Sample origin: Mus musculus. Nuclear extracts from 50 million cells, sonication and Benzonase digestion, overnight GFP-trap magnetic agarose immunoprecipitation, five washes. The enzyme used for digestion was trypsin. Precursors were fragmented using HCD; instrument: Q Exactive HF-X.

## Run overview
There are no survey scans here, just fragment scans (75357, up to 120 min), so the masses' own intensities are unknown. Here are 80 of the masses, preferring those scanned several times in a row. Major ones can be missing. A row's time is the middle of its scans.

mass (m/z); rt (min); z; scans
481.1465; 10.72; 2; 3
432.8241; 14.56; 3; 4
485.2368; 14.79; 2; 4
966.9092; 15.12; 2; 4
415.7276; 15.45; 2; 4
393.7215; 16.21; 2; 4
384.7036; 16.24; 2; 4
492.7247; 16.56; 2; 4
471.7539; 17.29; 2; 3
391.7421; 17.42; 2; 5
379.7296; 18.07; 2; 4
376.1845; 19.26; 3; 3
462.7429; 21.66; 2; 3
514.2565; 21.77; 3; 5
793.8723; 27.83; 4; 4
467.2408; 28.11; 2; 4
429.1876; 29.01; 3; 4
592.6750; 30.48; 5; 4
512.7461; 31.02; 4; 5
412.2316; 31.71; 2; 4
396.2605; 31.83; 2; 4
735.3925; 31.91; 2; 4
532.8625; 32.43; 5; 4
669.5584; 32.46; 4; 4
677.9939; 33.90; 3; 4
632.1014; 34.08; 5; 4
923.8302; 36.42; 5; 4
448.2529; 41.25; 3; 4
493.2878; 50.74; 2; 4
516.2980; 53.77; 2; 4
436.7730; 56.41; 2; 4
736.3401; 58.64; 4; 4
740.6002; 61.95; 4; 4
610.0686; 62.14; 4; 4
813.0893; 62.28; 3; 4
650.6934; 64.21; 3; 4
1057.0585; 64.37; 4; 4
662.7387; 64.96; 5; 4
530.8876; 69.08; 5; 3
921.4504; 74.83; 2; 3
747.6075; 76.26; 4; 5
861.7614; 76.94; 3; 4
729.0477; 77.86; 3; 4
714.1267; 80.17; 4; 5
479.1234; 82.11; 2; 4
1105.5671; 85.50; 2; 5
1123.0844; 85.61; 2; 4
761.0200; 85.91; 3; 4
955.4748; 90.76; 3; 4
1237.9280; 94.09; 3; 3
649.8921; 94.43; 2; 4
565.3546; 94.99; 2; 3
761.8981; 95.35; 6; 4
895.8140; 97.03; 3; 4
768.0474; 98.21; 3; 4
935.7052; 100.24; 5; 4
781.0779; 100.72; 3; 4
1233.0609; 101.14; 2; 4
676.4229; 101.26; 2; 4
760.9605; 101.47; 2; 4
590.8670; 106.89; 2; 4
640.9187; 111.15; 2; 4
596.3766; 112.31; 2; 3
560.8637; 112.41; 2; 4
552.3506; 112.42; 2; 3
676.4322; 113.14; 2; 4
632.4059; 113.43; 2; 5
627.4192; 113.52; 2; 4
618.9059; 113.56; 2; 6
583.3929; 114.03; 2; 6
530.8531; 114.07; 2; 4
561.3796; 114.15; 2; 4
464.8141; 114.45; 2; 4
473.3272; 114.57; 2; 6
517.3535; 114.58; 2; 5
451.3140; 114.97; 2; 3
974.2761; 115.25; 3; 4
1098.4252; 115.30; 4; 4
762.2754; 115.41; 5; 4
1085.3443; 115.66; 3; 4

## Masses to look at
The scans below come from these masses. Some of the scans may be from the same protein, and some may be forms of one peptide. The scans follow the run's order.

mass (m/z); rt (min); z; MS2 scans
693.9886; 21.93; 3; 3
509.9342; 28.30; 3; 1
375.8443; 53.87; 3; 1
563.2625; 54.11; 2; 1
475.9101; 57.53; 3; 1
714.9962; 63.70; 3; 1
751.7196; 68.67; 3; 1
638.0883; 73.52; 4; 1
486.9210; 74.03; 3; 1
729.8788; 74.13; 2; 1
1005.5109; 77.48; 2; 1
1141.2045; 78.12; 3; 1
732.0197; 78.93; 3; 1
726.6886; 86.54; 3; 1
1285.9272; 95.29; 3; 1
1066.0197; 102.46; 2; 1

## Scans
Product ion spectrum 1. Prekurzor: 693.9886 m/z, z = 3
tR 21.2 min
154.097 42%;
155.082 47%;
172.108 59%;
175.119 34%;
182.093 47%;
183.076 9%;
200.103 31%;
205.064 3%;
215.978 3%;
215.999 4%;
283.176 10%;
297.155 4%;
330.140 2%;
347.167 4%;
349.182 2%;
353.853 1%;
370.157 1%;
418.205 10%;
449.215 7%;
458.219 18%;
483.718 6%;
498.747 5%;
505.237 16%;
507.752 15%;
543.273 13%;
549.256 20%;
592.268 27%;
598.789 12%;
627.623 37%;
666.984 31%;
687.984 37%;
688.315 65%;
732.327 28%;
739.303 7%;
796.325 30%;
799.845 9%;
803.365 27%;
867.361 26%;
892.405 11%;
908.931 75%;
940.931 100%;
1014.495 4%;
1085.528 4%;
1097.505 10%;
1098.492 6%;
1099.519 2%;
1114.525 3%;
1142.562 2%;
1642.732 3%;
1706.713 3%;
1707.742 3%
Candidate: no reliable match

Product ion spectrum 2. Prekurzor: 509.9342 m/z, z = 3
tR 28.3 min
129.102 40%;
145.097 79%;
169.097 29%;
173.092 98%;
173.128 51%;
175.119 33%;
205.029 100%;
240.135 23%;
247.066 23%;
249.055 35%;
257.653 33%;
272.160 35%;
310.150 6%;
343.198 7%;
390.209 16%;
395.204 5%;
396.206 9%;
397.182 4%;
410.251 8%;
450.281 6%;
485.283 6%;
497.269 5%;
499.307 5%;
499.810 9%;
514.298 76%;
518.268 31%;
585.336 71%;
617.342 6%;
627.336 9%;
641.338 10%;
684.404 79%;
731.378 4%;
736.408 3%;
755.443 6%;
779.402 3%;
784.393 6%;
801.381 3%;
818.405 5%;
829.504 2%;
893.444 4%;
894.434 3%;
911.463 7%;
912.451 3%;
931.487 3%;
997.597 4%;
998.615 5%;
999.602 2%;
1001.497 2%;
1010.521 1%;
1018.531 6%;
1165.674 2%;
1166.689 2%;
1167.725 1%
Candidate: SLTAHSISNVQQSR
Probability: 0.99
Other contenders: -
Peak labels: 175.119 y1 | 390.209 y3 | 518.268 y4 | 617.342 y5 | 731.378 y6 | 818.405 y7 | 931.487 y8 | 1018.531 y9 | 911.463 b9 | 1010.521 b10 | 801.381 y7-NH3 | 1001.497 y9-NH3 | 779.402 b8-H2O | 893.444 b9-H2O | 894.434 b9-NH3 | 173.128 a2

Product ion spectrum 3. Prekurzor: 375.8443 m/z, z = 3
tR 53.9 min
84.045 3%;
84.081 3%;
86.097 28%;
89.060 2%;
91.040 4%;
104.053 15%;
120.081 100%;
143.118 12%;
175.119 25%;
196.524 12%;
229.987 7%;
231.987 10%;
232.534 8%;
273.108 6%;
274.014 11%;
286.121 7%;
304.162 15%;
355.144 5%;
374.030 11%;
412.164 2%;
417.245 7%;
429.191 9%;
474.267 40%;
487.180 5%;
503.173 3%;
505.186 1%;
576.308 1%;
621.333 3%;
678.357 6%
Candidate: MGAGMGFGLER
Probability: 0.99
Other contenders: -
Peak labels: 175.119 y1 | 304.162 y2 | 417.245 y3 | 474.267 y4 | 621.333 y5 | 678.357 y6 | 505.186 b6 | 487.180 b6-H2O | 84.045 imm E-H2O | 86.097 imm L/I | 104.053 imm M | 120.081 imm F

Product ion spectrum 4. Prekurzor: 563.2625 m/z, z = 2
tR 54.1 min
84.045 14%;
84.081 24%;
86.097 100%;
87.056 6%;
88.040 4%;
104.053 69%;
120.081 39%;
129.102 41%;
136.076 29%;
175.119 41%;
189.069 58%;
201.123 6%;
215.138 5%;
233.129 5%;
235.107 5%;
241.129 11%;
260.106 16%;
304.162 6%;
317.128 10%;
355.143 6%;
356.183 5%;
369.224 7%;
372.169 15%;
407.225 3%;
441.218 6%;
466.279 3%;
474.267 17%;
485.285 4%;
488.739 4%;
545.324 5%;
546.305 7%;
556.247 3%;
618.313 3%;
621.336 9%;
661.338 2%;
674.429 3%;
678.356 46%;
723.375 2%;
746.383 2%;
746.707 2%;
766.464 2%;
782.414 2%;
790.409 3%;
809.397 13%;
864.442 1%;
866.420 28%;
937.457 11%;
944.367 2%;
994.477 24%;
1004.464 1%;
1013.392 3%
The same neutral mass as scan 3, at another charge and at about the same time. Shared peaks include scan 3's y1, y2, y4, y5 and y6.
Candidate: MGAGMGFGLER
Probability: 0.99
Other contenders: -
Peak labels: 175.119 y1 | 304.162 y2 | 474.267 y4 | 621.336 y5 | 678.356 y6 | 809.397 y7 | 866.420 y8 | 937.457 y9 | 994.477 y10 | 189.069 b2 | 260.106 b3 | 317.128 b4 | 488.739 y10-H2O++ | 84.045 imm E-H2O | 86.097 imm L/I | 104.053 imm M | 120.081 imm F

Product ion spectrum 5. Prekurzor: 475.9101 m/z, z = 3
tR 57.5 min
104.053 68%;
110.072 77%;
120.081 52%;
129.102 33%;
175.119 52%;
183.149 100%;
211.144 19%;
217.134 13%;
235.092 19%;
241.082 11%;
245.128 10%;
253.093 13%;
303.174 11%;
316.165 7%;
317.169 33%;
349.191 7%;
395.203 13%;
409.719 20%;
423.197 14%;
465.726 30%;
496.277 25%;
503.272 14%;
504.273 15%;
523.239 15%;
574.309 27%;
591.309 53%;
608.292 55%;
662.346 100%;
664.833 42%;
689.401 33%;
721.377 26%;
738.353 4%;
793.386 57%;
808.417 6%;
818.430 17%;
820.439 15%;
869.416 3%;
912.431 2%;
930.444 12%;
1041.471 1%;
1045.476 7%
Candidate: PLGLDHMASSIER
Probability: 0.99
Other contenders: -
Peak labels: 175.119 y1 | 504.273 y4 | 591.309 y5 | 662.346 y6 | 793.386 y7 | 930.444 y8 | 465.726 y8++ | 1045.476 y9 | 523.239 y9++ | 608.292 y11++ | 664.833 y12++ | 211.144 b2 | 496.277 b5 | 317.169 b6++ | 912.431 y8-H2O | 183.149 a2 | 253.093 internal DH | 423.197 internal GLDH | 104.053 imm M | 110.072 imm H

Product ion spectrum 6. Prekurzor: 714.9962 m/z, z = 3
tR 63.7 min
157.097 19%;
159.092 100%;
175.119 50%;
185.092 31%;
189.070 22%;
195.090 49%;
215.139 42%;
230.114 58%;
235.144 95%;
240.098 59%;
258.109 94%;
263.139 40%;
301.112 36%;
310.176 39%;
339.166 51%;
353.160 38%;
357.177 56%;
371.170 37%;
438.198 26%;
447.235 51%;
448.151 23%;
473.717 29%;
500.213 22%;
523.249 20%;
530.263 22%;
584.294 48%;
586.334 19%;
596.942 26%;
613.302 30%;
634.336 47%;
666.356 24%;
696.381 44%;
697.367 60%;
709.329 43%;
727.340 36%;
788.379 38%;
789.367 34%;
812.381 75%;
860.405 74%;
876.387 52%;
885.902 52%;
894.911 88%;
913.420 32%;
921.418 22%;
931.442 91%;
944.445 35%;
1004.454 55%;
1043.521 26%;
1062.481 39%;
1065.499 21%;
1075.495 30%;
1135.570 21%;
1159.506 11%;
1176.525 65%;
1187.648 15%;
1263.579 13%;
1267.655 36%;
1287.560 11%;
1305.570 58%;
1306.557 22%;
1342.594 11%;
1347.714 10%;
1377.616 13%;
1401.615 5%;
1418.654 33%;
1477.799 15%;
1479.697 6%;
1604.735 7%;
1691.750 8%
Candidate: MGLAM[Oxidation]GGAGGASFDRAIEMER
Probability: 0.90
Other contenders: -
Peak labels: 175.119 y1 | 339.166 y5++ | 812.381 y16++ | 885.902 y17++ | 921.418 y18++ | 189.070 b2 | 913.420 b12-CH4SO | 1377.616 b15-H2O | 1691.750 b18-NH3
Another precursor seems to contribute: QEVPSWLENMAFEHHYK/3 at m/z 715.67, with 258.109 b2 | 310.176 y2 | 357.177 b3 | 447.235 y3 | 584.294 y4 | 727.340 b6 | 860.405 y6 | 931.442 y7 | 1062.481 y8 | 1176.525 y9 | 1305.570 y10 | 1418.654 y11 | 1604.735 y12

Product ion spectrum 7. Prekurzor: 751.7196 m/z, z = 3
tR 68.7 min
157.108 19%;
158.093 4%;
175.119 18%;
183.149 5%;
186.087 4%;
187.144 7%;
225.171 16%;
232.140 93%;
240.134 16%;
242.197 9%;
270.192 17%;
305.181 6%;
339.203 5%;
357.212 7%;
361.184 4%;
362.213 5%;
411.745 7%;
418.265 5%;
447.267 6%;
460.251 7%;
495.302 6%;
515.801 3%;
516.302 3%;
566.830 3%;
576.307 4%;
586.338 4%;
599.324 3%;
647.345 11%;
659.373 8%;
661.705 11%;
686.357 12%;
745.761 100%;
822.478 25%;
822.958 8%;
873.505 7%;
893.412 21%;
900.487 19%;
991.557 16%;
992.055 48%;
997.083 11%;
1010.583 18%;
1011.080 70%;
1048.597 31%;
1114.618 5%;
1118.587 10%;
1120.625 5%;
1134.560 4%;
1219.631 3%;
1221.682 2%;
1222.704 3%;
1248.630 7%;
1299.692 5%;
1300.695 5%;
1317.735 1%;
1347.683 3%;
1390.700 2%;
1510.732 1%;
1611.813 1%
Candidate: EKVGEVTYVELLMDAEGKSR
Probability: 0.90
Other contenders: -
Peak labels: 175.119 y1 | 447.267 y4 | 576.307 y5 | 647.345 y6 | 893.412 y8 | 1248.630 y11 | 1347.683 y12 | 1510.732 y13 | 1611.813 y14 | 357.212 b3 | 1134.560 b10 | 157.108 y1-H2O | 158.093 y1-NH3 | 240.134 b2-H2O | 339.203 b3-H2O

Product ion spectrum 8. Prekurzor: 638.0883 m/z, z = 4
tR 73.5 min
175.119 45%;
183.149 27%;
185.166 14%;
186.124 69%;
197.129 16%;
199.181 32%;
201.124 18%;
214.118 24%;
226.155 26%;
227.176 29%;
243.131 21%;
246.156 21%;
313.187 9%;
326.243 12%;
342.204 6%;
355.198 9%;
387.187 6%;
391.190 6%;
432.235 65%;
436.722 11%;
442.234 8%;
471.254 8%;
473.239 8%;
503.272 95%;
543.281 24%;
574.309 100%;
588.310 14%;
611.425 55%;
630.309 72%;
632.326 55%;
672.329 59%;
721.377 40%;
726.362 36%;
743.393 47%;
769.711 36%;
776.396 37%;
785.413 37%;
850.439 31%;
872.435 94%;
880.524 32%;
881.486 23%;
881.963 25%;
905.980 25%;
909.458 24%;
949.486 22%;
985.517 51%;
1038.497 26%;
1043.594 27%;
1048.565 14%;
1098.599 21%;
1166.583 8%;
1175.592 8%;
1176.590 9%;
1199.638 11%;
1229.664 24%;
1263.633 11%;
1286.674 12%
Candidate: KEESGVLEILTSPKESTFAAWAR
Probability: 0.99
Other contenders: -
Peak labels: 175.119 y1 | 246.156 y2 | 432.235 y3 | 503.272 y4 | 574.309 y5 | 721.377 y6 | 909.458 y8 | 1038.497 y9 | 1166.583 y10 | 1263.633 y11 | 632.326 y11++ | 726.362 y13++ | 387.187 b3 | 630.309 b6 | 743.393 b7 | 872.435 b8 | 436.722 b8++ | 985.517 b9 | 1098.599 b10 | 1199.638 b11 | 1286.674 b12 | 905.980 b17-H2O++ | 199.181 internal IL-CO | 226.155 internal PK | 227.176 internal IL | 243.131 internal LE | 313.187 internal SPK | 342.204 internal VLE | 355.198 internal PKE | 543.281 internal PKEST

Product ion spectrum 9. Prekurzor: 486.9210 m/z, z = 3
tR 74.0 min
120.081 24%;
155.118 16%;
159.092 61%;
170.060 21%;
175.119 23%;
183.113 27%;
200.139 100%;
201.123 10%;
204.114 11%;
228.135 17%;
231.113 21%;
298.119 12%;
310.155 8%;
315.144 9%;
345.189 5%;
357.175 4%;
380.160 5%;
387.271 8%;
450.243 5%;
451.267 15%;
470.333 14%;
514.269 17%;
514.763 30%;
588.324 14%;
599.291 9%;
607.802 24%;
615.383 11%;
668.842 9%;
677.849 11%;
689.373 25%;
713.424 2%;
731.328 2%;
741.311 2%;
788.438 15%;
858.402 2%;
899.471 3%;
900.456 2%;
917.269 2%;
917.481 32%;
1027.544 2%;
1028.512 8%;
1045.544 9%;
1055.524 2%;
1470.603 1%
Candidate: NLWQEVTHYLR
Probability: 0.99
Other contenders: -
Peak labels: 175.119 y1 | 451.267 y3 | 588.324 y4 | 689.373 y5 | 345.189 y5++ | 788.438 y6 | 917.481 y7 | 1045.544 y8 | 228.135 b2 | 899.471 y7-H2O | 900.456 y7-NH3 | 450.243 y7-H2O++ | 1028.512 y8-NH3 | 514.269 y8-H2O++ | 514.763 y8-NH3++ | 607.802 y9-NH3++ | 200.139 a2 | 183.113 internal VT-H2O | 201.123 internal VT | 315.144 internal WQ | 357.175 internal QEV | 159.092 imm W

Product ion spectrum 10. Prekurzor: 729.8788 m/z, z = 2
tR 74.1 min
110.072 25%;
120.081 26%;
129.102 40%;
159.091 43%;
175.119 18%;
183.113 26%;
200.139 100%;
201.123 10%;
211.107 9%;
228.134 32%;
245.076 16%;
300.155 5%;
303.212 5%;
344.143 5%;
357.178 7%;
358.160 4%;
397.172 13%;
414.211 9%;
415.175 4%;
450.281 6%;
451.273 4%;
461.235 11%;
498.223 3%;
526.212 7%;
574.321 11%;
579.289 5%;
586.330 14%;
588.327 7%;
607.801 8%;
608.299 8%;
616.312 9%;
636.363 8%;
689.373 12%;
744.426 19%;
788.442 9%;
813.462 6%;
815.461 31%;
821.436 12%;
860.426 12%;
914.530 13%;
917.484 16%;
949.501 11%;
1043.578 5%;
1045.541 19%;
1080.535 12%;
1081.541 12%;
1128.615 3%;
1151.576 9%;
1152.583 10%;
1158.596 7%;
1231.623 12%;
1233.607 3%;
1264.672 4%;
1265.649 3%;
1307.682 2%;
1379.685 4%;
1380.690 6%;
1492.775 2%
The same neutral mass as scan 9, at another charge and at about the same time. The peaks in common include scan 9's b2, y1, y4, y5, y6, y7 and y8.
Candidate: NLWQEVTHYLR
Probability: 0.99
Other contenders: -
Peak labels: 175.119 y1 | 588.327 y4 | 689.373 y5 | 788.442 y6 | 917.484 y7 | 1045.541 y8 | 1231.623 y9 | 616.312 y9++ | 228.134 b2 | 414.211 b3 | 607.801 y9-NH3++ | 211.107 b2-NH3 | 200.139 a2 | 183.113 internal VT-H2O | 201.123 internal VT | 357.178 internal QEV | 110.072 imm H | 159.091 imm W | 608.299 y9-NH3++ isotope

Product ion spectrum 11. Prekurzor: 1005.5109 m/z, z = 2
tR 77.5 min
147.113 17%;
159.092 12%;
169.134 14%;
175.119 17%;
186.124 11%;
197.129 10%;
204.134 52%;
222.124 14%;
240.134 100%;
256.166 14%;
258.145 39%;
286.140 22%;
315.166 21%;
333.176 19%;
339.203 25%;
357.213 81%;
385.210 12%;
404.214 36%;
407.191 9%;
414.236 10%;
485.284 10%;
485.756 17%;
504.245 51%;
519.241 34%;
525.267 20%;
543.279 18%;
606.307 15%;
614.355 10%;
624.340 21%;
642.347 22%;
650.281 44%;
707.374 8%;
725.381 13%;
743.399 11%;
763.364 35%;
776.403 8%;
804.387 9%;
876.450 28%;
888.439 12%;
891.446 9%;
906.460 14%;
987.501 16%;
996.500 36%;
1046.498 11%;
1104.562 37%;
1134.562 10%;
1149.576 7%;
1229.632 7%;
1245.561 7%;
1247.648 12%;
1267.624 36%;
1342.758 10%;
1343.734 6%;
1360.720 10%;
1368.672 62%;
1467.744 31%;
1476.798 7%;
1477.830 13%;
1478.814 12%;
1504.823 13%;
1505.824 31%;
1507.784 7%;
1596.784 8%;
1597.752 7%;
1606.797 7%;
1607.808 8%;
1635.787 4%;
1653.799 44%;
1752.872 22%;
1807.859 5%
Compared with scan 7, this peptide measures about 243.13 Da lighter. Shared peaks include scan 7's b3 and b10. Moved by the same mass: that scan's y4 to 204.134 (y2 here), y5 to 333.176 (y3 here), y6 to 404.214 (y4 here), y8 to 650.281 (y6 here), y12 to 1104.562 (y10 here).
Candidate: EKVGEVTYVELLMDAEGK
Probability: 0.99
Other contenders: -
Peak labels: 147.113 y1 | 204.134 y2 | 333.176 y3 | 404.214 y4 | 519.241 y5 | 650.281 y6 | 763.364 y7 | 876.450 y8 | 1104.562 y10 | 1267.624 y11 | 1368.672 y12 | 1467.744 y13 | 1596.784 y14 | 1653.799 y15 | 1752.872 y16 | 258.145 b2 | 357.213 b3 | 414.236 b4 | 543.279 b5 | 642.347 b6 | 743.399 b7 | 906.460 b8 | 1134.562 b10 | 1247.648 b11 | 1606.797 b14 | 186.124 y2-H2O | 315.166 y3-H2O | 1635.787 y15-H2O | 240.134 b2-H2O | 339.203 b3-H2O | 525.267 b5-H2O | 725.381 b7-H2O | 888.439 b8-H2O | 1229.632 b11-H2O | 614.355 a6 | 996.500 prec-H2O++ | 286.140 internal VGE | 385.210 internal VGEV | 1607.808 b14 isotope

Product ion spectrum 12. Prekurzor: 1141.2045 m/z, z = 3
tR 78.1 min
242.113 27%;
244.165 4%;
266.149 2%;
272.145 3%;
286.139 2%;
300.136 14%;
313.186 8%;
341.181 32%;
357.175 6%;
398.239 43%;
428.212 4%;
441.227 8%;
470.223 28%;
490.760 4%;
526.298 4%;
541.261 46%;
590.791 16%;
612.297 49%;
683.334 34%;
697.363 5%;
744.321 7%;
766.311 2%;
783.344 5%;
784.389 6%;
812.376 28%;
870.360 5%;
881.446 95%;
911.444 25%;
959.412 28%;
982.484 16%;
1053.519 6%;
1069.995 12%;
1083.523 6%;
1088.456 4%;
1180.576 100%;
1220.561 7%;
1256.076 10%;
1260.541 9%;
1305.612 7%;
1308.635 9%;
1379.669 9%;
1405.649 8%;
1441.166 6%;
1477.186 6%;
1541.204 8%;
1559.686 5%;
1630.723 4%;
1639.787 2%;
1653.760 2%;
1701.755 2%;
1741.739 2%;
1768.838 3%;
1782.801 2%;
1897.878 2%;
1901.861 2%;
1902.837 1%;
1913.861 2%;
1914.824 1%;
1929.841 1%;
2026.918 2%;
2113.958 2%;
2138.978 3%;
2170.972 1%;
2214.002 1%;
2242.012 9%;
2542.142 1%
Candidate: [Acetyl]-AAGVEAAAEVAATEPKMEEESGAPCVPSGNGAPGPK
Probability: 0.99
Other contenders: -
Peak labels: 244.165 y2 | 398.239 y4 | 526.298 y6 | 697.363 y8 | 784.389 y9 | 881.446 y10 | 441.227 y10++ | 490.760 y11++ | 1083.523 y12 | 1180.576 y13 | 590.791 y13++ | 1308.635 y15 | 1653.760 y18 | 1782.801 y19 | 2138.978 y22 | 1069.995 y22++ | 1220.561 y25++ | 1256.076 y26++ | 1305.612 y27++ | 1405.649 y29++ | 1441.166 y30++ | 1541.204 y32++ | 242.113 b3 | 341.181 b4 | 470.223 b5 | 541.261 b6 | 612.297 b7 | 683.334 b8 | 812.376 b9 | 911.444 b10 | 982.484 b11 | 1053.519 b12 | 1639.787 b17 | 1768.838 b18 | 1897.878 b19 | 2026.918 b20 | 2113.958 b21 | 2170.972 b22 | 2242.012 b23 | 313.186 a4 | 286.139 internal GVE | 300.136 internal PCV | 357.175 internal AGVE | 744.321 internal PKMEEE

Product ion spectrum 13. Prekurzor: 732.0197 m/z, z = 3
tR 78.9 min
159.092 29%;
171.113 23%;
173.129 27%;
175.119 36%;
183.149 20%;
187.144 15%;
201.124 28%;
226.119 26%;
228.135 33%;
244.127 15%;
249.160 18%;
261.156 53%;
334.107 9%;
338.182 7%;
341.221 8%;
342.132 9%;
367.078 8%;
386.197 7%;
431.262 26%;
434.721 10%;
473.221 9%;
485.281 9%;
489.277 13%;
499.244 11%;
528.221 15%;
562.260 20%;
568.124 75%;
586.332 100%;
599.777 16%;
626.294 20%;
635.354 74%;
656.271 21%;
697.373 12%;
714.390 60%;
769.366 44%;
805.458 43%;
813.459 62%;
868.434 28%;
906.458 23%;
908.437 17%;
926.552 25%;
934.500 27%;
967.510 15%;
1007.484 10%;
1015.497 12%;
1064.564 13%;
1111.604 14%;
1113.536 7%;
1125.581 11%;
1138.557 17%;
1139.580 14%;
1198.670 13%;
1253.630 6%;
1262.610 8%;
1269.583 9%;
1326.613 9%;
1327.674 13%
Candidate: GIGMGNLGPAGMGM[Oxidation]EGIGFGINK
Probability: 0.98
Other contenders: -
Peak labels: 261.156 y2 | 431.262 y4 | 635.354 y6 | 805.458 y8 | 934.500 y9 | 1138.557 y11 | 1326.613 y13 | 171.113 b2 | 228.135 b3 | 868.434 b10 | 244.127 y2-NH3 | 626.294 b7-NH3 | 908.437 b11-NH3 | 226.119 internal GPA | 334.107 internal GM[Oxidation]E

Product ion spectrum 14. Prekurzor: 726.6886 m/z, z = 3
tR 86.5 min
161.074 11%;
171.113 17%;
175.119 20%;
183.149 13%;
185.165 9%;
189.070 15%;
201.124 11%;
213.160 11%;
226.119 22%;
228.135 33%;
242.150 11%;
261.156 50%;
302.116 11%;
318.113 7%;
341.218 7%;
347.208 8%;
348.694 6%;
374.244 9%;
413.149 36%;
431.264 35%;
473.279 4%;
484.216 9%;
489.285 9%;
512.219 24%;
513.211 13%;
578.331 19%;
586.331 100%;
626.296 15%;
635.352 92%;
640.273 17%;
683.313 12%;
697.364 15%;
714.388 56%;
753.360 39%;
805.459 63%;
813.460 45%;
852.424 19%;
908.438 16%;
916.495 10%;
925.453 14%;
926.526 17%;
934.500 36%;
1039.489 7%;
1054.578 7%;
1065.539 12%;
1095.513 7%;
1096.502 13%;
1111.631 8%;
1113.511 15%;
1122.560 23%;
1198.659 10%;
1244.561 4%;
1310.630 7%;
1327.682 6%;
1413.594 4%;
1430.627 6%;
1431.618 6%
Compared with scan 13, the neutral mass is about 15.99 Da lighter. Shared peaks include scan 13's b2, b3, y2, y4, y6, y8 and y9. Moved by the same mass: that scan's y11 to 1122.560, y13 to 1310.630.
Candidate: GIGMGNLGPAGMGMEGIGFGINK
Probability: 0.99
Other contenders: -
Peak labels: 261.156 y2 | 374.244 y3 | 431.264 y4 | 578.331 y5 | 635.352 y6 | 805.459 y8 | 934.500 y9 | 1065.539 y10 | 1122.560 y11 | 1310.630 y13 | 171.113 b2 | 228.135 b3 | 925.453 b11 | 1113.511 b13 | 1244.561 b14 | 1430.627 b16 | 916.495 y9-H2O | 513.211 b6-NH3 | 626.296 b7-NH3 | 683.313 b8-NH3 | 908.438 b11-NH3 | 1095.513 b13-H2O | 1096.502 b13-NH3 | 1413.594 b16-NH3 | 161.074 internal GM-CO | 189.070 internal GM | 226.119 internal GPA | 318.113 internal GME

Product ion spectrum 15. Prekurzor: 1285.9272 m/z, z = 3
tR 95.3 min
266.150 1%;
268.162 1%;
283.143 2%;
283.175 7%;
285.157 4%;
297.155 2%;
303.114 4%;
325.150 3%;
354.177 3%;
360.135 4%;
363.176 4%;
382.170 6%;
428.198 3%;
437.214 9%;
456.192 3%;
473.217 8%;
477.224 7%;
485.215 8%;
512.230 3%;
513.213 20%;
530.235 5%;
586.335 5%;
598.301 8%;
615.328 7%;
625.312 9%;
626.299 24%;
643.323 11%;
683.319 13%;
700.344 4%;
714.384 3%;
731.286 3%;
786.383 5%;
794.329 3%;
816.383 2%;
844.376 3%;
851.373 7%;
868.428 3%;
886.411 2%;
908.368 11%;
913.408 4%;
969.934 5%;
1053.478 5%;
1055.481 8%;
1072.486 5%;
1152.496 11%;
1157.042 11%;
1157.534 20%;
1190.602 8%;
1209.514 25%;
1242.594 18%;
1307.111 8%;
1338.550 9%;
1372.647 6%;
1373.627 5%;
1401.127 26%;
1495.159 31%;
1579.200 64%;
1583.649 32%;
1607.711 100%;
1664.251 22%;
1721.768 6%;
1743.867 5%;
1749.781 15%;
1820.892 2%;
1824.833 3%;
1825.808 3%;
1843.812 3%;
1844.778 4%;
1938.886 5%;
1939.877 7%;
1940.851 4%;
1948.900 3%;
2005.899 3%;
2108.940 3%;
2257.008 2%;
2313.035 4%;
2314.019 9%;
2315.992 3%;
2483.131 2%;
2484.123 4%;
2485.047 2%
Compared with scan 14, the neutral mass is about 1677.72 Da heavier. Moved by the same mass: scan 14's y2 to 1938.886 (y19 here), y4 to 2108.940 (y21 here), y6 to 2313.035 (y23 here), y8 to 2483.131 (y25 here).
Candidate: GIGMGNLGPAGMGMEGIGFGINKIGGMEGPFGGGMENMGR
Probability: 0.90
Other contenders: -
Peak labels: 363.176 y3 | 477.224 y4 | 794.329 y7 | 908.368 y9 | 1152.496 y11 | 1209.514 y12 | 1338.550 y13 | 1583.649 y16 | 1824.833 y18 | 1938.886 y19 | 969.934 y19++ | 2108.940 y21 | 2313.035 y23 | 1157.042 y23++ | 2483.131 y25 | 530.235 b6 | 643.323 b7 | 700.344 b8 | 868.428 b10 | 1373.627 b15 | 512.230 b6-H2O | 513.213 b6-NH3 | 625.312 b7-H2O | 626.299 b7-NH3 | 683.319 b8-NH3 | 615.328 a7 | 285.157 internal GNL | 303.114 internal MGN | 360.135 internal GMGN | 1157.534 y23++ isotope | 1939.877 y19 isotope | 2314.019 y23 isotope | 2484.123 y25 isotope

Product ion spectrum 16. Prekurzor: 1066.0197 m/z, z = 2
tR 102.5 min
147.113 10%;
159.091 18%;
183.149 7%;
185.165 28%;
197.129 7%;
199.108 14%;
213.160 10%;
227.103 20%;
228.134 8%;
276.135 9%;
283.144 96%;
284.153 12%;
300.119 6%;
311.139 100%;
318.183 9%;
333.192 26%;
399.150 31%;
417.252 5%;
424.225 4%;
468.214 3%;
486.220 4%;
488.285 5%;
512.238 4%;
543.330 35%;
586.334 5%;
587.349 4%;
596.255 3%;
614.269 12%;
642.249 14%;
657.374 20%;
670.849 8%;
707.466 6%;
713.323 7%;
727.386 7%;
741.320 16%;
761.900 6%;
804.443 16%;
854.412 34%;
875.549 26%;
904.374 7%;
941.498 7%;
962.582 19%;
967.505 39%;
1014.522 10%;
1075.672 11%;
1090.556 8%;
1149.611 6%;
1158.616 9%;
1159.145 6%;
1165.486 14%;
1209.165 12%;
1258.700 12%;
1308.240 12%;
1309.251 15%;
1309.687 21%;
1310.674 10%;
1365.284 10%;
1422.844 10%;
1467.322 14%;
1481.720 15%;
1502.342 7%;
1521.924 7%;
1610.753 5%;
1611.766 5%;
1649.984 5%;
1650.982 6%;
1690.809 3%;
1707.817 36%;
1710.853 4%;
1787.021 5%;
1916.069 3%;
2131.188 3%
Candidate: YFIPEGDGWVYFNPLWK
Probability: 0.99
Other contenders: -
Peak labels: 147.113 y1 | 333.192 y2 | 543.330 y4 | 657.374 y5 | 804.443 y6 | 967.505 y7 | 1309.687 y10 | 1481.720 y12 | 1610.753 y13 | 1707.817 y14 | 854.412 y14++ | 311.139 b2 | 424.225 b3 | 1690.809 y14-NH3 | 283.144 a2 | 199.108 internal PE-CO | 227.103 internal PE | 399.150 internal PEGD | 642.249 internal PEGDGW | 159.091 imm W | 1611.766 y13 isotope

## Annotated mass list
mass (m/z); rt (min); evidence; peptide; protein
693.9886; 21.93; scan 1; unlabelled; -
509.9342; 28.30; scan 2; SLTAHSISNVQQSR; Spats2
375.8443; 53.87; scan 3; MGAGMGFGLER; Hnrnpm
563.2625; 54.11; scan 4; MGAGMGFGLER; Hnrnpm
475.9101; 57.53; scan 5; PLGLDHMASSIER; Hnrnpm
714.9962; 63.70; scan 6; MGLAM[Oxidation]GGAGGASFDRAIEMER; Hnrnpm
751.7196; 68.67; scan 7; EKVGEVTYVELLMDAEGKSR; Hnrnpm
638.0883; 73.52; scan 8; KEESGVLEILTSPKESTFAAWAR; Dppa2
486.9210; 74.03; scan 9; NLWQEVTHYLR; Osbpl10
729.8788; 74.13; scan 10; NLWQEVTHYLR; Osbpl10
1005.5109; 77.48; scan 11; EKVGEVTYVELLMDAEGK; Hnrnpm
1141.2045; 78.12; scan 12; [Acetyl]-AAGVEAAAEVAATEPKMEEESGAPCVPSGNGAPGPK; Hnrnpm
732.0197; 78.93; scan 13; GIGMGNLGPAGMGM[Oxidation]EGIGFGINK; Hnrnpm
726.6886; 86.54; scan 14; GIGMGNLGPAGMGMEGIGFGINK; Hnrnpm
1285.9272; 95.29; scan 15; GIGMGNLGPAGMGMEGIGFGINKIGGMEGPFGGGMENMGR; Hnrnpm
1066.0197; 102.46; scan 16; YFIPEGDGWVYFNPLWK; Osbpl10

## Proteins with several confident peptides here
- Scans 3, 4, 5, 6, 7, 11, 12, 13, 14 and 15: 8 peptides of Heterogeneous nuclear ribonucleoprotein M (Hnrnpm, Q9D0E1). These scans cover residues 2-37, 92-111, 322-361, 458-470, 485-495 and 606-626 of its 729 residues.
- Scans 9, 10 and 16: 2 peptides of Oxysterol-binding protein-related protein 10 (Osbpl10, S4R1M9). These scans cover residues 702-712 and 748-764 of its 766 residues.